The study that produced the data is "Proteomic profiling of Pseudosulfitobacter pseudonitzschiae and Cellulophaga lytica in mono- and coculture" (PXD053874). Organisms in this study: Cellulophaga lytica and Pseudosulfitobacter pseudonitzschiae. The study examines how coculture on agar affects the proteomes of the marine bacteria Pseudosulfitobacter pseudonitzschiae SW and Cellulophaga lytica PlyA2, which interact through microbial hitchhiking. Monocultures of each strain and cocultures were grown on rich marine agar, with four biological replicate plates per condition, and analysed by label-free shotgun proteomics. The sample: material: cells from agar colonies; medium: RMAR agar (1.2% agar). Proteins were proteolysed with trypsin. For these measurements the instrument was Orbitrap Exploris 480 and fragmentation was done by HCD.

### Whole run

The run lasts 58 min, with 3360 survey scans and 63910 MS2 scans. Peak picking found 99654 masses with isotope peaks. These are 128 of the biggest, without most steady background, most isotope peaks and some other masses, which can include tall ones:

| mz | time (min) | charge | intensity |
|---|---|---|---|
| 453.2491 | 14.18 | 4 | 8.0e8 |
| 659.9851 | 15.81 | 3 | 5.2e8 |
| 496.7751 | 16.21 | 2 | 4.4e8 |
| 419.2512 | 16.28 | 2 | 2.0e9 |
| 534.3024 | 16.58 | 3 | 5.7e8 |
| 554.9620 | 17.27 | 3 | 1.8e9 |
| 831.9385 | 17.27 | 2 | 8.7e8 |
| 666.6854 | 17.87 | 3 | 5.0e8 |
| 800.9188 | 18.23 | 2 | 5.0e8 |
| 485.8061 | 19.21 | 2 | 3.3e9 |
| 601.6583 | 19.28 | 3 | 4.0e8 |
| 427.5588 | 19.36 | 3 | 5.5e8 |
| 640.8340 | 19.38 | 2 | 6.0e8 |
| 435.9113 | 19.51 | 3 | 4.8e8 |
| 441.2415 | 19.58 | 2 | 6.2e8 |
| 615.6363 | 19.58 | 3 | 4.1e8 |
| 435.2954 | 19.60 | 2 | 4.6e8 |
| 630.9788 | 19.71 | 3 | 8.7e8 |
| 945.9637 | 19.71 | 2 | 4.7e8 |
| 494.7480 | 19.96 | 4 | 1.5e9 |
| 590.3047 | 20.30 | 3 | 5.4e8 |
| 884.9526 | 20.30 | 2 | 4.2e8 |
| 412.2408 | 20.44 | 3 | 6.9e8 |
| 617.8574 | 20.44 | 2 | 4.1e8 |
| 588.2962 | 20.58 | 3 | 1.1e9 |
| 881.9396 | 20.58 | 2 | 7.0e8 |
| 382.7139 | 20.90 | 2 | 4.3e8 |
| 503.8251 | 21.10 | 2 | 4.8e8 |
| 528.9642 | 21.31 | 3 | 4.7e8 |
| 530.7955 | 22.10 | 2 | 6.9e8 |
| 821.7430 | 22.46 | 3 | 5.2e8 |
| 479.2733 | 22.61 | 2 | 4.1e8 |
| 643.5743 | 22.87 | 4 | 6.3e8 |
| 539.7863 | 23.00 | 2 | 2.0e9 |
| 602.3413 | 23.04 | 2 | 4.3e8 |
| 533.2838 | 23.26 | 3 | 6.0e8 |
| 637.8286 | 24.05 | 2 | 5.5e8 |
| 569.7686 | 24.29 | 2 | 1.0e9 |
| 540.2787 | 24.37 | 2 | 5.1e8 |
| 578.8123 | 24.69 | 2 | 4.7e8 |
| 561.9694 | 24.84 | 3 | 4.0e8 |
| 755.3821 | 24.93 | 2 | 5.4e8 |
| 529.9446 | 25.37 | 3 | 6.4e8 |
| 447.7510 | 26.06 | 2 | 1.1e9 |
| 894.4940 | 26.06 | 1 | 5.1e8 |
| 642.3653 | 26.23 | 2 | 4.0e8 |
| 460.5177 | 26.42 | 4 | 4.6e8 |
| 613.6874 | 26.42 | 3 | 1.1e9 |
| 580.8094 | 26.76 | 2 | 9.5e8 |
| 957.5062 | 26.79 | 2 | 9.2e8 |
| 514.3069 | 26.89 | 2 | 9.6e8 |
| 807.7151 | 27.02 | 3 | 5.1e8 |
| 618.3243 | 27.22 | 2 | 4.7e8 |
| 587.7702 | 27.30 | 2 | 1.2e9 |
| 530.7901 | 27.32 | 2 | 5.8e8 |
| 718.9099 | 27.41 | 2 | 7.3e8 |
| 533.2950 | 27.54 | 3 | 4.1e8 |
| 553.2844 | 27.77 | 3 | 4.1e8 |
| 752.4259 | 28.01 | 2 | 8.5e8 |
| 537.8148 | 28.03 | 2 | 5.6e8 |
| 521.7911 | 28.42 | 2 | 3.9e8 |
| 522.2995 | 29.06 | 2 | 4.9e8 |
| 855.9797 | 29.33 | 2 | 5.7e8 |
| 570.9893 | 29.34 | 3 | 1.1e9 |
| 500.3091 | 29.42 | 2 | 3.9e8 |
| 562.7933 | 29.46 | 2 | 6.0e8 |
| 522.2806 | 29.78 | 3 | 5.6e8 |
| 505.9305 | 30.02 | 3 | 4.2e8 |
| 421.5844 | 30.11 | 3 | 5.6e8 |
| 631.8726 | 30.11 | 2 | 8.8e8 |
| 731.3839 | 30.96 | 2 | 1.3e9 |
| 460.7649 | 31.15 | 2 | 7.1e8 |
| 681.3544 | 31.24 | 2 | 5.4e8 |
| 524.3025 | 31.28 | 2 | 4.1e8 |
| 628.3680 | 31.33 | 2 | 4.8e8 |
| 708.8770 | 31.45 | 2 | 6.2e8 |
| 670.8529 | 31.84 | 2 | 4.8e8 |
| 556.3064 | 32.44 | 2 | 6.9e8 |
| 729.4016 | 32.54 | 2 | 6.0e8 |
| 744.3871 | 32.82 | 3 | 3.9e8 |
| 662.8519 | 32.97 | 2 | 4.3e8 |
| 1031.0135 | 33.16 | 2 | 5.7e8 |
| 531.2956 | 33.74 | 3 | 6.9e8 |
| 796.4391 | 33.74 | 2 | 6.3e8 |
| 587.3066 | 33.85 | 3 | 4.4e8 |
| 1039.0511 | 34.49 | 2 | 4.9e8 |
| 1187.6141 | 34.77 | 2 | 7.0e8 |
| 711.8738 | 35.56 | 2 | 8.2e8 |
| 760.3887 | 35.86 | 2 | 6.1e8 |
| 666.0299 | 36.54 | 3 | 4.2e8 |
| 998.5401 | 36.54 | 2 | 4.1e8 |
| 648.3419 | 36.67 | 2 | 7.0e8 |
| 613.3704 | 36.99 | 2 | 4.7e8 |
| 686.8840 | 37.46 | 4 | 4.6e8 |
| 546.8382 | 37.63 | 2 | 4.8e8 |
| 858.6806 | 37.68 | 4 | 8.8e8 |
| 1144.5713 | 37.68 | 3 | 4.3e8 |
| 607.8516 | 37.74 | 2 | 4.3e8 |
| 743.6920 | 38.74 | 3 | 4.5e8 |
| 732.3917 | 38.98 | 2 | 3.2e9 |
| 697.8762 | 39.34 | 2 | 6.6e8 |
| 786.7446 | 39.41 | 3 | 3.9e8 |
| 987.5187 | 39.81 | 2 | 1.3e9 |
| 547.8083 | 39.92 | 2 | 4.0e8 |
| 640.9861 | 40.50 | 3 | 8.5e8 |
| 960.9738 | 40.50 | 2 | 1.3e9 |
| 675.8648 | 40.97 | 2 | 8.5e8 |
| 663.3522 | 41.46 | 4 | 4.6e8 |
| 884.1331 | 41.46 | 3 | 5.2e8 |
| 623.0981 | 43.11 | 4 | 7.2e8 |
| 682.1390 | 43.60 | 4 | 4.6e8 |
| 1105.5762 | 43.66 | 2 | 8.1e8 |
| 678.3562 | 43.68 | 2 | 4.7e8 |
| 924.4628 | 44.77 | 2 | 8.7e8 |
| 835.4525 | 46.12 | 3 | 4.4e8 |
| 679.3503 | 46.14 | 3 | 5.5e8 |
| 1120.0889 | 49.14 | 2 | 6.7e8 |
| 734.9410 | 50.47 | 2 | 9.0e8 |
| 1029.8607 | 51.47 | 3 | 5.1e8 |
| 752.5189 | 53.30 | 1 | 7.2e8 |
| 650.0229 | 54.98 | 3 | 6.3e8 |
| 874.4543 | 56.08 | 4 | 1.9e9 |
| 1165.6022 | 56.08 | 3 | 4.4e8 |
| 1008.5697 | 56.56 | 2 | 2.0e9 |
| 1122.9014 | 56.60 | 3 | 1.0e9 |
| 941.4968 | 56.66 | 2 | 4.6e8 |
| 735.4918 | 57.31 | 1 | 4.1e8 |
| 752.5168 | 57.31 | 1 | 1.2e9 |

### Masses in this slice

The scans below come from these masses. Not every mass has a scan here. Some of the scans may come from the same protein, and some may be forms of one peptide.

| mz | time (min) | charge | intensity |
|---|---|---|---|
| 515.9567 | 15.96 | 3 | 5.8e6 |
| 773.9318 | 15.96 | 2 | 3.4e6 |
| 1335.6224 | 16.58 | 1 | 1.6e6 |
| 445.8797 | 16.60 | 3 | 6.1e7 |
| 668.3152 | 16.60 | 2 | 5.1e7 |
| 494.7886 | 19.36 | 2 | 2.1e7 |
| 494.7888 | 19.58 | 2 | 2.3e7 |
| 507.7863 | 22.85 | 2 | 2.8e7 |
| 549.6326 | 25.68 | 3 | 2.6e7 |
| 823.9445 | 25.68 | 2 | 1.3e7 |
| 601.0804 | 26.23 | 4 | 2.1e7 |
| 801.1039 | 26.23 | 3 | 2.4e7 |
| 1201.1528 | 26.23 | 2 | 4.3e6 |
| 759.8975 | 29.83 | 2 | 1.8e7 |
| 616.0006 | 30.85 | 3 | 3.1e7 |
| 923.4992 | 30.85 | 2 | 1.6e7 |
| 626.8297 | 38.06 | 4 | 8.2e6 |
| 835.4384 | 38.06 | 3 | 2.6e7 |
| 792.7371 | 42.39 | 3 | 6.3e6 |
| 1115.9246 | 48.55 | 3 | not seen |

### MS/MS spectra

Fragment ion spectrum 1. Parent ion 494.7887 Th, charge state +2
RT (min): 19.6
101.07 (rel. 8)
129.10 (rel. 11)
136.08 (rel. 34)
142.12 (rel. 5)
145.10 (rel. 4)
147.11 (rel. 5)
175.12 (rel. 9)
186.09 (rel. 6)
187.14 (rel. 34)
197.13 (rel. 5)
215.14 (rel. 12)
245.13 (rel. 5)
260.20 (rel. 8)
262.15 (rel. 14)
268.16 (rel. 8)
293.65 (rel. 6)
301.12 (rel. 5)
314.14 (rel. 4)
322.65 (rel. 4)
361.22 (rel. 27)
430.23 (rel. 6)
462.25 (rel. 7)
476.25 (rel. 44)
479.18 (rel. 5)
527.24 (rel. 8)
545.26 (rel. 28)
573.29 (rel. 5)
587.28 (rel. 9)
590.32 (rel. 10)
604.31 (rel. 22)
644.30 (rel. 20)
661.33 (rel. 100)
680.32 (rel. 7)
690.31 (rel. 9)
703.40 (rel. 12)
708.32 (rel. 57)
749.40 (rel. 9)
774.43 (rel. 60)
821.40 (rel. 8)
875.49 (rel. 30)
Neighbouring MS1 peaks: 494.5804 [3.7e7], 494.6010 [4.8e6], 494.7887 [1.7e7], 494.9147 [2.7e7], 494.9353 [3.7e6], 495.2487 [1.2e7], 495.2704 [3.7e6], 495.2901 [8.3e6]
Peptide candidates:
* ITALQSDIK (confidence 99%)
Source protein: Gliding motility-associated protein GldM (Celly_0757, F0RCB2)
Peak annotations: 101.07: Q immonium; 129.10: y(1)-H2O+; 147.11: y(1)+; 187.14: a(2)+; 197.13: b(2)-H2O+; 215.14: b(2)+; 260.20: y(2)+; 268.16: b(3)-H2O+; 573.29: y(5)-NH3+; 590.32: y(5)+; 703.40: y(6)+; 875.49: y(8)+
Looks chimeric with: KTAEDYLGQDVSR/3 at m/z 494.58, with 175.12: y(1)+; 262.15: y(2)+; 361.22: y(3)+; 430.23: b(4)+; 476.25: y(4)+; 545.26: b(5)+; 604.31: y(5)+; 661.33: y(6)+; 708.32: b(6)+; 821.40: b(7)+

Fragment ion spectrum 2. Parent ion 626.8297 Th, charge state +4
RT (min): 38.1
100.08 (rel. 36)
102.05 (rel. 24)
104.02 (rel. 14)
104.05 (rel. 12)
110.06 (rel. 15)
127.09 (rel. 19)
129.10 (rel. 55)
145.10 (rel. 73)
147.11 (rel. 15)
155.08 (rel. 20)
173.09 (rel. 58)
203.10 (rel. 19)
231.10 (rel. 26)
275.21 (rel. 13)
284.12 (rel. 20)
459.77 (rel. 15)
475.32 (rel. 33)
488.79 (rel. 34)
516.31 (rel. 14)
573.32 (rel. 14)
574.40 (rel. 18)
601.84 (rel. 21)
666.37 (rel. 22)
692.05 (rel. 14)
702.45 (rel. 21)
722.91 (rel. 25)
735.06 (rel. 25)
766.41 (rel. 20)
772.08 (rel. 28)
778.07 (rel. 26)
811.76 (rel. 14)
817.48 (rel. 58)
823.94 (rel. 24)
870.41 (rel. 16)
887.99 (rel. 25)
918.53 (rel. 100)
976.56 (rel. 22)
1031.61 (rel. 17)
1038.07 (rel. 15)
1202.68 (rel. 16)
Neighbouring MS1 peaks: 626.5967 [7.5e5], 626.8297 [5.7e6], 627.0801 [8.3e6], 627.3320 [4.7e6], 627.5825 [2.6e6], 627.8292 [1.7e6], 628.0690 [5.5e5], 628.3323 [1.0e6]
Peptide candidates:
* ATEEDALKAMLEGNLTDQVSLKK (confidence 99%)
Source protein: Gliding motility-associated protein GldM (Celly_0757, F0RCB2)
Peak annotations: 102.05: E immonium; 104.05: M immonium; 129.10: y(1)-H2O+; 145.10: a(2)+; 147.11: y(1)+; 155.08: b(2)-H2O+; 173.09: b(2)+; 203.10: TE-CO internal; 231.10: TE internal; 275.21: y(2)+; 284.12: b(3)-H2O+; 459.77: y(8)++; 475.32: y(4)+; 516.31: y(9)++; 574.40: y(5)+; 601.84: y(11)++; 666.37: y(12)++; 692.05: y(19)+++; 702.45: y(6)+; 722.91: y(13)++; 735.06: y(20)+++; 778.07: y(21)+++; 811.76: y(22)+++; 817.48: y(7)+; 823.94: y(15)++; 887.99: y(16)++; 918.53: y(8)+; 1031.61: y(9)+; 1202.68: y(11)+

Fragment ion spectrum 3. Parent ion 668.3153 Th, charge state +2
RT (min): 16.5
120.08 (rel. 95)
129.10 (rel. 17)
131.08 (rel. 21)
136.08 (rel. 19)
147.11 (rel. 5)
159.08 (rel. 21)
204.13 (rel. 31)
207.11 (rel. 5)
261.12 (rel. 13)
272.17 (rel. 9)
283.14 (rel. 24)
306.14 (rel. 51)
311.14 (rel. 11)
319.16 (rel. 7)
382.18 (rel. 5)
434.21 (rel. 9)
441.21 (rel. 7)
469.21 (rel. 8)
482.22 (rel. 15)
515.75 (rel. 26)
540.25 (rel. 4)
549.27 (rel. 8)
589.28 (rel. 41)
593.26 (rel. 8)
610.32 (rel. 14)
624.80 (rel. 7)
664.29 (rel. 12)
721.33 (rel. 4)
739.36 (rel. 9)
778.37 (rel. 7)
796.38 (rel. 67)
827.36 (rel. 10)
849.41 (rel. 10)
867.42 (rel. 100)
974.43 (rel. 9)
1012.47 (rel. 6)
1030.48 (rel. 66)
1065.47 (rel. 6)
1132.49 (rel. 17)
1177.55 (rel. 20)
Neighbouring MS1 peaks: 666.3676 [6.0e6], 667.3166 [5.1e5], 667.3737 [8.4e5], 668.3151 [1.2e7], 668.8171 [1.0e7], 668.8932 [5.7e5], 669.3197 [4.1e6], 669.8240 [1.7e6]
Peptide candidates:
* SAFYAGEKYDGK (confidence 99%)
Source protein: Gliding motility-associated protein GldM (Celly_0757, F0RCB2)
Peak annotations: 120.08: F immonium; 129.10: y(1)-H2O+; 131.08: a(2)+; 136.08: Y immonium; 147.11: y(1)+; 159.08: b(2)+; 204.13: y(2)+; 283.14: FY-CO internal; 306.14: b(3)+; 311.14: FY internal; 319.16: y(3)+; 382.18: AFY internal; 434.21: y(8)++; 441.21: a(4)+; 469.21: b(4)+; 482.22: y(4)+; 515.75: y(9)++; 540.25: b(5)+; 589.28: y(10)++; 610.32: y(5)+; 624.80: y(11)++; 739.36: y(6)+; 778.37: y(7)-H2O+; 796.38: y(7)+; 849.41: y(8)-H2O+; 867.42: y(8)+; 1012.47: y(9)-H2O+; 1030.48: y(9)+; 1132.49: b(10)+; 1177.55: y(10)+

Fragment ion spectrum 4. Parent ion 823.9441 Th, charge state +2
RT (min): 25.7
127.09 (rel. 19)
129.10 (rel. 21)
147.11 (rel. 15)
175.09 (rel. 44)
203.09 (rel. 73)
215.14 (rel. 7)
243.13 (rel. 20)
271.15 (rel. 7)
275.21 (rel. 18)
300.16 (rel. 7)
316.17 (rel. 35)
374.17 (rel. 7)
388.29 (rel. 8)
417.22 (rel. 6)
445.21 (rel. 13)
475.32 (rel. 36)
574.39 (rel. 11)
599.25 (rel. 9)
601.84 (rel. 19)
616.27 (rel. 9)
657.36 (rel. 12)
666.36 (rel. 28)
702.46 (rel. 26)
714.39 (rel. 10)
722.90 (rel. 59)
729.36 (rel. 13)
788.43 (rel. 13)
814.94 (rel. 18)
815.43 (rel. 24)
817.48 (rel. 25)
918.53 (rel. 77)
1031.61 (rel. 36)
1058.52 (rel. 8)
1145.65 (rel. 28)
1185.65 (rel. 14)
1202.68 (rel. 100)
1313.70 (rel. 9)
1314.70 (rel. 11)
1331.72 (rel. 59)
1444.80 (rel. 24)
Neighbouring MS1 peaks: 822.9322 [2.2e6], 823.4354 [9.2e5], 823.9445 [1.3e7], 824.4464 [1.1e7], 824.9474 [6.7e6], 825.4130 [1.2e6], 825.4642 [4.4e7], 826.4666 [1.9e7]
Relative to scan 2, this peptide measures about 857.42 Da lighter. Recurring here: that scan's y(6)+, y(7)+, y(8)+, y(9)+, y(11)+, y(11)++, y(12)++ and y(13)++.
Peptide candidates:
* AMLEGNLTDQVSLKK (confidence 99%)
Source protein: Gliding motility-associated protein GldM (Celly_0757, F0RCB2)
Peak annotations: 129.10: y(1)-H2O+; 147.11: y(1)+; 175.09: a(2)+; 203.09: b(2)+; 215.14: LT internal; 243.13: LE internal; 275.21: y(2)+; 300.16: LEG internal; 316.17: b(3)+; 374.17: MLE internal; 388.29: y(3)+; 417.22: a(4)+; 445.21: b(4)+; 475.32: y(4)+; 574.39: y(5)+; 599.25: b(6)-NH3+; 601.84: y(11)++; 616.27: b(6)+; 657.36: y(12)-H2O++; 666.36: y(12)++; 702.46: y(6)+; 714.39: y(13)-NH3++; 722.90: y(13)++; 729.36: b(7)+; 788.43: y(14)++; 814.94: precursor-H2O++; 815.43: precursor-NH3++; 817.48: y(7)+; 918.53: y(8)+; 1031.61: y(9)+; 1145.65: y(10)+; 1185.65: y(11)-NH3+; 1202.68: y(11)+; 1313.70: y(12)-H2O+; 1314.70: y(12)-NH3+; 1331.72: y(12)+; 1444.80: y(13)+

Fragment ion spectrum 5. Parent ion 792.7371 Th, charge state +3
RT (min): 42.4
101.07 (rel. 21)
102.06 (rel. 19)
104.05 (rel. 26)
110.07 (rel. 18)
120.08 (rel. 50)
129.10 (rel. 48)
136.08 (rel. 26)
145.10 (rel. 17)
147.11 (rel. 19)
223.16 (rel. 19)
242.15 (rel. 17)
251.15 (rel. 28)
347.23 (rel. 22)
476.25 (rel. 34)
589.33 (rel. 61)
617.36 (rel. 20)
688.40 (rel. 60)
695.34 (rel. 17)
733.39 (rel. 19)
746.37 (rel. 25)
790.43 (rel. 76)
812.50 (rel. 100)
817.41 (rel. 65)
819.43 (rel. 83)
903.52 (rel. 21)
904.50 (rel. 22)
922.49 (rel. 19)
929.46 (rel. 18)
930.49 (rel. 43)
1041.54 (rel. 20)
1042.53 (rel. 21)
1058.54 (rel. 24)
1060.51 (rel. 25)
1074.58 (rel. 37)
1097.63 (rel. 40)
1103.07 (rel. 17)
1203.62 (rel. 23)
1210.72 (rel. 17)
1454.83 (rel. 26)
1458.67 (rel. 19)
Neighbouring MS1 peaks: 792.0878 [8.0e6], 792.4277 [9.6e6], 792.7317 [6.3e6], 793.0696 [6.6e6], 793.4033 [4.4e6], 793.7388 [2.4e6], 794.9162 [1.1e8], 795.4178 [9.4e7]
Relative to scan 2, the neutral mass is about 128.10 Da lighter. The peaks in common include scan 2's y(1)+. Moved by the same mass: that scan's y(4)+ to 347.23 (y(3)+ here), y(8)+ to 790.43 (y(7)+ here), y(9)+ to 903.52 (y(8)+ here), y(11)+ to 1074.58 (y(10)+ here).
Peptide candidates:
* ATEEDALKAMLEGNLTDQVSLK (confidence 90%)
Source protein: Gliding motility-associated protein GldM (Celly_0757, F0RCB2)
Peak annotations: 101.07: Q immonium; 102.06: E immonium; 104.05: M immonium; 129.10: y(1)-H2O+; 145.10: a(2)+; 147.11: y(1)+; 347.23: y(3)+; 790.43: y(7)+; 903.52: y(8)+; 929.46: b(9)+; 1060.51: b(10)+; 1074.58: y(10)+; 1203.62: y(11)+
Looks chimeric with: HLSEDLKVPFLGEVPLVQSIR/3 at m/z 792.78, with 251.15: b(2)+; 695.34: b(6)+; 812.50: y(7)+; 1097.63: y(10)+; 1210.72: y(11)+; 1454.83: y(13)+

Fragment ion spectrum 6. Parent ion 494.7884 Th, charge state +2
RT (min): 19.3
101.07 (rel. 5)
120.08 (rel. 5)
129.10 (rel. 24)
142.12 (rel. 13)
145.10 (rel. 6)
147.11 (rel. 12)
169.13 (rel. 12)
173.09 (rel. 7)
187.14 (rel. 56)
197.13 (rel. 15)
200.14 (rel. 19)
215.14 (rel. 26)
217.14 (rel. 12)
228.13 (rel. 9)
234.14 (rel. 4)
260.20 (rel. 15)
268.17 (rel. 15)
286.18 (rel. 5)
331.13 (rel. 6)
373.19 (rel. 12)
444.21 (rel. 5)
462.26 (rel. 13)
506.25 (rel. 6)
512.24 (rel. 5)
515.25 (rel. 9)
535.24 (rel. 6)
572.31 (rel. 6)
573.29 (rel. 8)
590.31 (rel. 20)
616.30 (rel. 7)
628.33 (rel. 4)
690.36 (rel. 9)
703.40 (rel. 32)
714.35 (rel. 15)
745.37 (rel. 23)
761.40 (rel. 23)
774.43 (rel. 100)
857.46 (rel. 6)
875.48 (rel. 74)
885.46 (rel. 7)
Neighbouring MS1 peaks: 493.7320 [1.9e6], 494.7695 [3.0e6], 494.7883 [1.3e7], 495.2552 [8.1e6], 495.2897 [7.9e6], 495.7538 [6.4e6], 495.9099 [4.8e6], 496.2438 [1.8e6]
The same precursor as scan 1 and at about the same time. Shared peaks include scan 1's b(2)+, y(1)+, y(2)+, y(5)+, y(6)+ and y(8)+.
Peptide candidates:
* ITALQSDIK (confidence 99%)
Source protein: Gliding motility-associated protein GldM (Celly_0757, F0RCB2)
Peak annotations: 101.07: Q immonium; 129.10: y(1)-H2O+; 145.10: TA-CO internal; 147.11: y(1)+; 173.09: TA internal; 187.14: a(2)+; 197.13: b(2)-H2O+; 215.14: b(2)+; 260.20: y(2)+; 268.17: b(3)-H2O+; 286.18: b(3)+; 331.13: QSD internal; 444.21: LQSD internal; 462.26: y(4)+; 572.31: y(5)-H2O+; 573.29: y(5)-NH3+; 590.31: y(5)+; 703.40: y(6)+; 774.43: y(7)+; 875.48: y(8)+

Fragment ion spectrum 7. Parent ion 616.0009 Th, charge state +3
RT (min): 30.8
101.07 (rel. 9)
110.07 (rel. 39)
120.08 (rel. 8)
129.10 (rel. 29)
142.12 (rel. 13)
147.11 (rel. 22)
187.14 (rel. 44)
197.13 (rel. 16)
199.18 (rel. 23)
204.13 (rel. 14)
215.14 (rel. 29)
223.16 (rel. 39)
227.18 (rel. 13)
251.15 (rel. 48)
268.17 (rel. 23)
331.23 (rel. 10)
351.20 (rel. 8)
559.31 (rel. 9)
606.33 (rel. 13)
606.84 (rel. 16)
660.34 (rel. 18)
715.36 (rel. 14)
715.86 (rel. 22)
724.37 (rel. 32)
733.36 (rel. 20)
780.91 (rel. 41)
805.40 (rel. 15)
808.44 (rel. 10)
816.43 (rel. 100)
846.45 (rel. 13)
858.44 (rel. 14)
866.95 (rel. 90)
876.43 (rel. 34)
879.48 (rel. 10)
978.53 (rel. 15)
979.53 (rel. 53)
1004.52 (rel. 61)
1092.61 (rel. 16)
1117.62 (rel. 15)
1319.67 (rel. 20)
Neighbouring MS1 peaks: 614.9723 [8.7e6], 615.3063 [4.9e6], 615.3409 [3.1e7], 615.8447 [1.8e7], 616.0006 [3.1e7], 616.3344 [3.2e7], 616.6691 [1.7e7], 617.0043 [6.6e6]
Against scan 1, this peptide measures about 857.42 Da heavier. The peaks in common include that scan's b(2)+ and y(1)+. Moved by the same mass: that scan's y(2)+ to 1117.62 (y(10)+ here).
Peptide candidates:
* ITALQSDIKATEEDALK (confidence 99%)
Source protein: Gliding motility-associated protein GldM (Celly_0757, F0RCB2)
Peak annotations: 101.07: Q immonium; 129.10: y(1)-H2O+; 147.11: y(1)+; 187.14: a(2)+; 197.13: b(2)-H2O+; 215.14: b(2)+; 268.17: b(3)-H2O+; 331.23: y(3)+; 559.31: y(10)++; 660.34: y(12)++; 715.36: y(13)-H2O++; 715.86: y(13)-NH3++; 724.37: y(13)++; 780.91: y(14)++; 805.40: y(7)+; 816.43: y(15)++; 866.95: y(16)++; 876.43: y(8)+; 1004.52: y(9)+; 1117.62: y(10)+; 1319.67: y(12)+

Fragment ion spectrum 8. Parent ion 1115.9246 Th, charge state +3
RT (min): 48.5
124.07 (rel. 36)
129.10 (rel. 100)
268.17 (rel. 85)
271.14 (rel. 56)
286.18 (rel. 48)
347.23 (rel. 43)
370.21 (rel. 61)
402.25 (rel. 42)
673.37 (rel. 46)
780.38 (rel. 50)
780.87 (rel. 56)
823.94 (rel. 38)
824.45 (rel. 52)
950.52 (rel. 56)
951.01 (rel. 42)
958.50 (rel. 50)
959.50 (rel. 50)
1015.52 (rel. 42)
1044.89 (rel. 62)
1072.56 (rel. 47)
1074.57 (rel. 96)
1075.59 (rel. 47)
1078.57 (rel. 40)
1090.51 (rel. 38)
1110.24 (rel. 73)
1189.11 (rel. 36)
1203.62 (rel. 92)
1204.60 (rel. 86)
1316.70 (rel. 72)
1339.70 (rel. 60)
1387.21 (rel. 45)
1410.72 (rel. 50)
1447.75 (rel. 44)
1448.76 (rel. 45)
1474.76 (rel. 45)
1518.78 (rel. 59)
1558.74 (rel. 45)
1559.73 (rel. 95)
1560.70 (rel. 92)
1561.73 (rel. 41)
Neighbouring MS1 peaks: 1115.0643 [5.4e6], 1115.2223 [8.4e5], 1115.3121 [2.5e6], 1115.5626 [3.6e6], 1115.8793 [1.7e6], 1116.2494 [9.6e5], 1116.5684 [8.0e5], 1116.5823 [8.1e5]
Compared with scan 5, the neutral mass is about 969.56 Da heavier. Shared peaks include scan 5's y(3)+, y(10)+ and y(11)+.
Peptide candidates:
* ITALQSDIKATEEDALKAMLEGNLTDQVSLK (confidence 90%)
Source protein: Gliding motility-associated protein GldM (Celly_0757, F0RCB2)
Peak annotations: 129.10: y(1)-H2O+; 268.17: b(3)-H2O+; 286.18: b(3)+; 347.23: y(3)+; 823.94: y(15)++; 824.45: b(8)-H2O+; 1015.52: b(19)++; 1074.57: y(10)+; 1110.24: precursor-NH3+++; 1203.62: y(11)+; 1316.70: y(12)+; 1447.75: y(13)+; 1448.76: y(13)+ isotope; 1518.78: y(14)+

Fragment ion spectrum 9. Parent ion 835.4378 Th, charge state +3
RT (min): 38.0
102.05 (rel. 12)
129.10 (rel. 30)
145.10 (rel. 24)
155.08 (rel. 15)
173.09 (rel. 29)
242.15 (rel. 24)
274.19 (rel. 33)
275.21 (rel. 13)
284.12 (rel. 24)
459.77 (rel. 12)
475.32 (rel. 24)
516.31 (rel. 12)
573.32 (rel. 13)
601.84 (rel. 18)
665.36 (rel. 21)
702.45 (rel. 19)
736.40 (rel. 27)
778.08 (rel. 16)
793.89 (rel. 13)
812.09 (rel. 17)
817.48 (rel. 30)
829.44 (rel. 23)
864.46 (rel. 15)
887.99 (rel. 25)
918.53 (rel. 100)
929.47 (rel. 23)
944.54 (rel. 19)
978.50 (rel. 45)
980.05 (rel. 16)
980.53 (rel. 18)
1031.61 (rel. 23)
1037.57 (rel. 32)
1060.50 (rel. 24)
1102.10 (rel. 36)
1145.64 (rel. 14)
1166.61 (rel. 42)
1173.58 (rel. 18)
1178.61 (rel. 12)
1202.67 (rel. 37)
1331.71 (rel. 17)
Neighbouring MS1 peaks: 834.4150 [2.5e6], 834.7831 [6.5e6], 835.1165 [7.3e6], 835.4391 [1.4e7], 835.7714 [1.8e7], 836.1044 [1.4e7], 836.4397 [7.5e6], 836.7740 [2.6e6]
Same neutral mass as scan 2, at another charge and at about the same time. Recurring here: scan 2's y(8)+, y(8)++, y(9)+, y(9)++, y(11)+, y(11)++, y(16)++ and y(21)+++.
Peptide candidates:
* ATEEDALKAMLEGNLTDQVSLKK (confidence 99%)
Source protein: Gliding motility-associated protein GldM (Celly_0757, F0RCB2)
Peak annotations: 102.05: E immonium; 129.10: y(1)-H2O+; 145.10: a(2)+; 155.08: b(2)-H2O+; 173.09: b(2)+; 275.21: y(2)+; 284.12: b(3)-H2O+; 459.77: y(8)++; 475.32: y(4)+; 516.31: y(9)++; 573.32: y(10)++; 601.84: y(11)++; 702.45: y(6)+; 778.08: y(21)+++; 793.89: b(15)++; 817.48: y(7)+; 829.44: precursor-H2O+++; 887.99: y(16)++; 918.53: y(8)+; 929.47: b(9)+; 944.54: y(17)++; 980.05: y(18)++; 1031.61: y(9)+; 1037.57: y(19)++; 1060.50: b(10)+; 1102.10: y(20)++; 1145.64: y(10)+; 1166.61: y(21)++; 1173.58: b(11)+; 1202.67: y(11)+; 1331.71: y(12)+

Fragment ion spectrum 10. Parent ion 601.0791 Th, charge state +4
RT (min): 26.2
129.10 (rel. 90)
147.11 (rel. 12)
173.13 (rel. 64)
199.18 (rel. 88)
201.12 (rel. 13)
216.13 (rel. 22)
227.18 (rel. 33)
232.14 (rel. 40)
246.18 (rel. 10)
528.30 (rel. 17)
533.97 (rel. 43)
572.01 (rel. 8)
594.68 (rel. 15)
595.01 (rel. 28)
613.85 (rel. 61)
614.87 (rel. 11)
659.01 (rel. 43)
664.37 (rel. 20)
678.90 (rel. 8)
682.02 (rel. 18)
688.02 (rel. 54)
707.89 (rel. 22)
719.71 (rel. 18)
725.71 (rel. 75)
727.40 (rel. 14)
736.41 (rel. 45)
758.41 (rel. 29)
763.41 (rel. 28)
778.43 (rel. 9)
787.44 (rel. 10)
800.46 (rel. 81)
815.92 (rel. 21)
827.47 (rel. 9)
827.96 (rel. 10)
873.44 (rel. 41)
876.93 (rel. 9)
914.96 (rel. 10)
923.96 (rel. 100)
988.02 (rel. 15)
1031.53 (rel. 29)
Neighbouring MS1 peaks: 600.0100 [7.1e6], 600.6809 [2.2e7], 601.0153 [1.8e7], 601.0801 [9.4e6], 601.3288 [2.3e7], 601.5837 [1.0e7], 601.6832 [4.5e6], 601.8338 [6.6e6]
Peptide candidates:
* IIISKTDDTSTPVRAELTLDGR (confidence 99%)
Source protein: Gliding motility-associated protein GldM (Celly_0757, F0RCB2)
Peak annotations: 173.13: IS-CO internal; 199.18: a(2)+; 201.12: IS internal; 216.13: SK internal; 227.18: b(2)+; 232.14: y(2)+; 613.85: y(11)++; 659.01: y(18)+++; 664.37: y(12)++; 688.02: y(19)+++; 707.89: y(13)++; 725.71: y(20)+++; 758.41: y(14)++; 763.41: y(21)+++; 815.92: y(15)++; 873.44: y(16)++; 914.96: y(17)-H2O++; 923.96: y(17)++; 988.02: y(18)++; 1031.53: y(19)++

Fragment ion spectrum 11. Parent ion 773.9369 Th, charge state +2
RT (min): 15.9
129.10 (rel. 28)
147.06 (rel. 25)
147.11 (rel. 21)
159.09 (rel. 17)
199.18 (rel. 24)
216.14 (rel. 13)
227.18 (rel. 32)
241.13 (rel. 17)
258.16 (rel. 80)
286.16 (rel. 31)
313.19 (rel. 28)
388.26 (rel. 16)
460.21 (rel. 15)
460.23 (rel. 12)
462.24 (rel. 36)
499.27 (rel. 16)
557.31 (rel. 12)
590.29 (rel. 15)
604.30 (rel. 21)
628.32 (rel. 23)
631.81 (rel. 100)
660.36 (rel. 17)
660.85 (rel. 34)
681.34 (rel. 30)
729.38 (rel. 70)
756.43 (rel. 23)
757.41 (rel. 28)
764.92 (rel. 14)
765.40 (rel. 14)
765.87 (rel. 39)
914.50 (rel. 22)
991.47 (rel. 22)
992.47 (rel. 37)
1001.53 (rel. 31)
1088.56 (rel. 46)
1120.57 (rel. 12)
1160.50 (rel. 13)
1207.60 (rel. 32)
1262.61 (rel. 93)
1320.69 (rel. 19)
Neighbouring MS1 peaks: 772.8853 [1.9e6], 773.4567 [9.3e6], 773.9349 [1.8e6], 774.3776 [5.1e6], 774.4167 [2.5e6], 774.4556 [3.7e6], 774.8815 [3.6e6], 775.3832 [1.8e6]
Peptide candidates:
* IIISKTDDTSTPVR as its M+1 isotope (confidence 35%)
Source protein: Gliding motility-associated protein GldM (Celly_0757, F0RCB2), if the peptide is right
Peak annotations: 199.18: a(2)+; 227.18: b(2)+; 628.32: b(12)-NH3++; 660.36: y(6)+; 764.92: precursor-NH3++; 991.47: y(9)+; 992.47: y(9)+ isotope

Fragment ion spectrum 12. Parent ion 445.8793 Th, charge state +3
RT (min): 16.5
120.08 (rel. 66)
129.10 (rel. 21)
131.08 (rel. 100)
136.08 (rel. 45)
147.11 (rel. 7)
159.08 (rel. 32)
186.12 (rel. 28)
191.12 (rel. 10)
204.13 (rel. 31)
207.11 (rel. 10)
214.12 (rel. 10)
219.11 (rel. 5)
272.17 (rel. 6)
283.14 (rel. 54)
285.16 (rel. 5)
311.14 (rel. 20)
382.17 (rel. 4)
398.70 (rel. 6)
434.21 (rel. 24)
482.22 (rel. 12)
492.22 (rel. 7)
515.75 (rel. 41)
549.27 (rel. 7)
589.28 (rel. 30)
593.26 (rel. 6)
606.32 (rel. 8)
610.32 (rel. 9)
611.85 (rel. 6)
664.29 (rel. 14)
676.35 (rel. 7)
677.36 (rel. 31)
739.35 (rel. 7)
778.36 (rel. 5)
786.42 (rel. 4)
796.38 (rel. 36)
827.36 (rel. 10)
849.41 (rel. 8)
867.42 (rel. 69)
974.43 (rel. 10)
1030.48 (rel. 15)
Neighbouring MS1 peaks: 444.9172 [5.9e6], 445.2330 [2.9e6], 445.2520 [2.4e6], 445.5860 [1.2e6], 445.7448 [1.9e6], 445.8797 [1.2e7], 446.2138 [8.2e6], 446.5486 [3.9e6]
Same neutral mass as scan 3, at another charge and at about the same time. Shared peaks include scan 3's y(4)+, y(5)+, y(7)+, y(8)+, y(8)++, y(9)+, y(9)++ and y(10)++.
Peptide candidates:
* SAFYAGEKYDGK (confidence 99%)
Source protein: Gliding motility-associated protein GldM (Celly_0757, F0RCB2)
Peak annotations: 120.08: F immonium; 129.10: y(1)-H2O+; 131.08: a(2)+; 136.08: Y immonium; 147.11: y(1)+; 159.08: b(2)+; 186.12: y(2)-H2O+; 191.12: AF-CO internal; 204.13: y(2)+; 219.11: AF internal; 283.14: FY-CO internal; 311.14: FY internal; 382.17: AFY internal; 398.70: y(7)++; 434.21: y(8)++; 482.22: y(4)+; 515.75: y(9)++; 589.28: y(10)++; 610.32: y(5)+; 796.38: y(7)+; 849.41: y(8)-H2O+; 867.42: y(8)+; 1030.48: y(9)+

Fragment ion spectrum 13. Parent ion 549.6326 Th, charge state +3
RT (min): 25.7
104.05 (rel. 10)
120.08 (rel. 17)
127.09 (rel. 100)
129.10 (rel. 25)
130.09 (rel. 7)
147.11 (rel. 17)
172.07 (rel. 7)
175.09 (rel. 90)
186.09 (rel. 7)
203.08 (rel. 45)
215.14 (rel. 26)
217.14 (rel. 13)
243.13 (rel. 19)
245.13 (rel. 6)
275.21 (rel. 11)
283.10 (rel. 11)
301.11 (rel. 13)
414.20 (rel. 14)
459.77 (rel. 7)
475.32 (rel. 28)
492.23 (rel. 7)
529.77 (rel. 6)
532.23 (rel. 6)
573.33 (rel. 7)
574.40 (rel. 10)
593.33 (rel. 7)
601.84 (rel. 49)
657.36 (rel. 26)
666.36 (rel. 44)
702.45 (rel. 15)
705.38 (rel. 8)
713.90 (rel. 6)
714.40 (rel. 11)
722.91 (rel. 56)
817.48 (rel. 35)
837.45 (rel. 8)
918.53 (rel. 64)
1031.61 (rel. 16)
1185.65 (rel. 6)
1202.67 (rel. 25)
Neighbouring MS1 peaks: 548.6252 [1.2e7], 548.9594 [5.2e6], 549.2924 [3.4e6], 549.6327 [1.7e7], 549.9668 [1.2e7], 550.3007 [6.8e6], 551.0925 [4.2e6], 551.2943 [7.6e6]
Same neutral mass as scan 4, at another charge and at about the same time. Shared peaks include that scan's y(6)+, y(7)+, y(8)+, y(9)+, y(11)+, y(11)++, y(12)++ and y(13)++.
Peptide candidates:
* AMLEGNLTDQVSLKK (confidence 99%)
Source protein: Gliding motility-associated protein GldM (Celly_0757, F0RCB2)
Peak annotations: 104.05: M immonium; 129.10: y(1)-H2O+; 130.09: y(1)-NH3+; 147.11: y(1)+; 172.07: GN internal; 175.09: a(2)+; 203.08: b(2)+; 215.14: LT internal; 217.14: ML-CO internal; 243.13: LE internal; 245.13: ML internal; 275.21: y(2)+; 283.10: EGN-H2O internal; 301.11: EGN internal; 414.20: LEGN internal; 459.77: y(8)++; 475.32: y(4)+; 573.33: y(10)++; 574.40: y(5)+; 593.33: y(11)-NH3++; 601.84: y(11)++; 657.36: y(12)-H2O++; 666.36: y(12)++; 702.45: y(6)+; 713.90: y(13)-H2O++; 714.40: y(13)-NH3++; 722.91: y(13)++; 817.48: y(7)+; 918.53: y(8)+; 1031.61: y(9)+; 1185.65: y(11)-NH3+; 1202.67: y(11)+

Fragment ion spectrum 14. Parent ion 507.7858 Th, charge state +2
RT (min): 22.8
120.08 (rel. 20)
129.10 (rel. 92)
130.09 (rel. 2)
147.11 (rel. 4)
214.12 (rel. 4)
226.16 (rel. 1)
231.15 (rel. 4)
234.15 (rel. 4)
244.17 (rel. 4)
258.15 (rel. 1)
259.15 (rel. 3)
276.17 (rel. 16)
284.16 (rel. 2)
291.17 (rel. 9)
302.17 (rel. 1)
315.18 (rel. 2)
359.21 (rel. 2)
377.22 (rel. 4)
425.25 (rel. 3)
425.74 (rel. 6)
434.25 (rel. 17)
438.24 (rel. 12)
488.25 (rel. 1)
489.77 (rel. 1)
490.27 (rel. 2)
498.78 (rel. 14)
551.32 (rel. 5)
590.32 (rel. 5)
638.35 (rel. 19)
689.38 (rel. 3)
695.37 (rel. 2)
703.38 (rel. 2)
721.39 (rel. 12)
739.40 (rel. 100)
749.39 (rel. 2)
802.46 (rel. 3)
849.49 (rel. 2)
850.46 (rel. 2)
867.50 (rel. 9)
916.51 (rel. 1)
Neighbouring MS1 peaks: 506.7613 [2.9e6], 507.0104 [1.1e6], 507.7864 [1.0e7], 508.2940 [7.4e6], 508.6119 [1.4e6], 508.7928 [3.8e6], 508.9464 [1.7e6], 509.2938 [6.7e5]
Peptide candidates:
* FKTSLFGSK (confidence 99%)
Source protein: Gliding motility-associated protein GldM (Celly_0757, F0RCB2)
Peak annotations: 120.08: F immonium; 129.10: y(1)-H2O+; 130.09: y(1)-NH3+; 147.11: y(1)+; 234.15: y(2)+; 259.15: b(2)-NH3+; 276.17: b(2)+; 284.16: TSL-H2O internal; 291.17: y(3)+; 302.17: TSL internal; 359.21: b(3)-H2O+; 377.22: b(3)+; 425.25: y(8)-H2O++; 425.74: y(8)-NH3++; 434.25: y(8)++; 438.24: y(4)+; 498.78: precursor-H2O++; 551.32: y(5)+; 638.35: y(6)+; 721.39: y(7)-H2O+; 739.40: y(7)+; 849.49: y(8)-H2O+; 850.46: y(8)-NH3+; 867.50: y(8)+

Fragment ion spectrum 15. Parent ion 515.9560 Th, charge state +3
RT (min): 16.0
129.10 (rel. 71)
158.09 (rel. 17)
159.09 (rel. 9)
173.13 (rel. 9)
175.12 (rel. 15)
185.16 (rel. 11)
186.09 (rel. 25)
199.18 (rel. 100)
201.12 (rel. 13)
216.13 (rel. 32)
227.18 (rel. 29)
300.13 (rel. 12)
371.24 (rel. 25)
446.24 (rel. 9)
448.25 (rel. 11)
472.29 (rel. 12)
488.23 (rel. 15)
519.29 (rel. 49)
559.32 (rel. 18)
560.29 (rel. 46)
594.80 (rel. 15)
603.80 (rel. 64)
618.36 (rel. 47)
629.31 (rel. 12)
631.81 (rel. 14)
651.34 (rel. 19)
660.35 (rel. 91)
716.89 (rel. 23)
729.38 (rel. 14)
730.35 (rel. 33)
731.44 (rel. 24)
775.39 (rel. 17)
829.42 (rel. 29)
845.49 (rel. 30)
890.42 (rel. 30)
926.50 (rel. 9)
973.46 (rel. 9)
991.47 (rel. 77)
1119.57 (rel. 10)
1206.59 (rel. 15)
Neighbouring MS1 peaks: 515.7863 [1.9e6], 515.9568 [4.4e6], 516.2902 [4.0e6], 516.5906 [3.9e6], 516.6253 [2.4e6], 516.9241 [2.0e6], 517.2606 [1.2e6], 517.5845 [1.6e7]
Relative to scan 10, the neutral mass is about 855.44 Da lighter. Recurring here: that scan's b(2)+. Shifted by that mass, divided by the ion's charge: scan 10's y(18)++ to 560.29 (y(10)++ here), y(19)++ to 603.80 (y(11)++ here).
Peptide candidates:
* IIISKTDDTSTPVR (confidence 99%)
Source protein: Gliding motility-associated protein GldM (Celly_0757, F0RCB2)
Peak annotations: 158.09: y(1)-NH3+; 173.13: IS-CO internal; 175.12: y(1)+; 199.18: a(2)+; 201.12: IS internal; 216.13: SK internal; 227.18: b(2)+; 371.24: y(3)+; 472.29: y(4)+; 559.32: y(5)+; 560.29: y(10)++; 594.80: y(11)-H2O++; 603.80: y(11)++; 651.34: y(12)-H2O++; 660.35: y(12)++; 716.89: y(13)++; 775.39: y(7)+; 890.42: y(8)+; 973.46: y(9)-H2O+; 991.47: y(9)+; 1119.57: y(10)+; 1206.59: y(11)+
Looks chimeric with: NANLVAVSSR/2 at m/z 515.78, with 186.09: b(2)+; 300.13: b(3)+; 448.25: y(4)+; 519.29: y(5)+; 618.36: y(6)+; 731.44: y(7)+; 845.49: y(8)+

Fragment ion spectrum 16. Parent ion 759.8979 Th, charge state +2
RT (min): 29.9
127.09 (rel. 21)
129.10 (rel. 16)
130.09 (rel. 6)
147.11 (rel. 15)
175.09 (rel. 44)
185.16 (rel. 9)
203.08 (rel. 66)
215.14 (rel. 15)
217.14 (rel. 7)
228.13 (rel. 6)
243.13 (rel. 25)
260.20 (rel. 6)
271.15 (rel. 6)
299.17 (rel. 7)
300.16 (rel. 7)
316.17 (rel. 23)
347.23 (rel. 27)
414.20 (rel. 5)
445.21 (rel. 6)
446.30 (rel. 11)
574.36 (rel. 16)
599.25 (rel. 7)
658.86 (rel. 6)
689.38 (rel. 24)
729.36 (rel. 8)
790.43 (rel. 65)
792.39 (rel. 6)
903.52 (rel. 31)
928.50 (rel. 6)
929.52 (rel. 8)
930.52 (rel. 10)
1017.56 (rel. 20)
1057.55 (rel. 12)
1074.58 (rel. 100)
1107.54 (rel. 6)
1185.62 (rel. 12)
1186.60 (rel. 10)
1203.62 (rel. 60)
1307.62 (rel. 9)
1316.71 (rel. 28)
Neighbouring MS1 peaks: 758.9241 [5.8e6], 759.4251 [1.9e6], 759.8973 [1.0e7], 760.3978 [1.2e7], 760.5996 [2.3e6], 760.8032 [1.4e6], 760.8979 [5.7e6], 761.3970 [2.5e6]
Relative to scan 4, the neutral mass is about 128.09 Da lighter. Shared peaks include scan 4's b(2)+, b(3)+, b(4)+, b(7)+ and y(1)+. Shifted by that mass: scan 4's y(3)+ to 260.20 (y(2)+ here), y(4)+ to 347.23 (y(3)+ here), y(5)+ to 446.30 (y(4)+ here), y(6)+ to 574.36 (y(5)+ here), y(7)+ to 689.38 (y(6)+ here).
Peptide candidates:
* AMLEGNLTDQVSLK (confidence 99%)
Source protein: Gliding motility-associated protein GldM (Celly_0757, F0RCB2)
Peak annotations: 129.10: y(1)-H2O+; 130.09: y(1)-NH3+; 147.11: y(1)+; 175.09: a(2)+; 203.08: b(2)+; 215.14: LT internal; 228.13: NL internal; 243.13: LE internal; 260.20: y(2)+; 300.16: LEG internal; 316.17: b(3)+; 347.23: y(3)+; 414.20: LEGN internal; 445.21: b(4)+; 446.30: y(4)+; 574.36: y(5)+; 599.25: b(6)-NH3+; 658.86: y(12)++; 689.38: y(6)+; 729.36: b(7)+; 790.43: y(7)+; 903.52: y(8)+; 1017.56: y(9)+; 1057.55: y(10)-NH3+; 1074.58: y(10)+; 1185.62: y(11)-H2O+; 1186.60: y(11)-NH3+; 1203.62: y(11)+; 1316.71: y(12)+

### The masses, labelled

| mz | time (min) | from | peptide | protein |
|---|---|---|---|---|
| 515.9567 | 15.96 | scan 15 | IIISKTDDTSTPVR | Gliding motility-associated protein GldM (F0RCB2) |
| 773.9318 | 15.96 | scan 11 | IIISKTDDTSTPVR as its M+1 isotope (only a guess) | Gliding motility-associated protein GldM (F0RCB2), if the peptide is right |
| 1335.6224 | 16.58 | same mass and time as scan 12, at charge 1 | SAFYAGEKYDGK | Gliding motility-associated protein GldM (F0RCB2) |
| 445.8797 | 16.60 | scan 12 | SAFYAGEKYDGK | Gliding motility-associated protein GldM (F0RCB2) |
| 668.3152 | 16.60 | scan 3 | SAFYAGEKYDGK | Gliding motility-associated protein GldM (F0RCB2) |
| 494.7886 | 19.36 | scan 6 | ITALQSDIK | Gliding motility-associated protein GldM (F0RCB2) |
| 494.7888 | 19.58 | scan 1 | ITALQSDIK | Gliding motility-associated protein GldM (F0RCB2) |
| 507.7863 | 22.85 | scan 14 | FKTSLFGSK | Gliding motility-associated protein GldM (F0RCB2) |
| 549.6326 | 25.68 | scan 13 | AMLEGNLTDQVSLKK | Gliding motility-associated protein GldM (F0RCB2) |
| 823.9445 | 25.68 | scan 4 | AMLEGNLTDQVSLKK | Gliding motility-associated protein GldM (F0RCB2) |
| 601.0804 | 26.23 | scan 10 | IIISKTDDTSTPVRAELTLDGR | Gliding motility-associated protein GldM (F0RCB2) |
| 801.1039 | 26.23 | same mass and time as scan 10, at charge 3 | IIISKTDDTSTPVRAELTLDGR | Gliding motility-associated protein GldM (F0RCB2) |
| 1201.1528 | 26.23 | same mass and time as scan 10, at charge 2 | IIISKTDDTSTPVRAELTLDGR | Gliding motility-associated protein GldM (F0RCB2) |
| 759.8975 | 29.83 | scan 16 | AMLEGNLTDQVSLK | Gliding motility-associated protein GldM (F0RCB2) |
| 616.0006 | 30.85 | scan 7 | ITALQSDIKATEEDALK | Gliding motility-associated protein GldM (F0RCB2) |
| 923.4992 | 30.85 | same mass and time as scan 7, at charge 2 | ITALQSDIKATEEDALK | Gliding motility-associated protein GldM (F0RCB2) |
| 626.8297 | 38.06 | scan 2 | ATEEDALKAMLEGNLTDQVSLKK | Gliding motility-associated protein GldM (F0RCB2) |
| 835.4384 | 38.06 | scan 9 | ATEEDALKAMLEGNLTDQVSLKK | Gliding motility-associated protein GldM (F0RCB2) |
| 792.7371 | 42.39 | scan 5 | ATEEDALKAMLEGNLTDQVSLK | Gliding motility-associated protein GldM (F0RCB2) |
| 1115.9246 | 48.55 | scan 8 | ITALQSDIKATEEDALKAMLEGNLTDQVSLK | Gliding motility-associated protein GldM (F0RCB2) |

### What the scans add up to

- Scans 1, 2, 3, 4, 5, 6, 7, 8, 9, 10, 12, 13, 14, 15 and 16: 11 peptides of Gliding motility-associated protein GldM (Celly_0757, F0RCB2). These scans cover residues 199-273 of its 519 residues. Scan 11 may belong here too.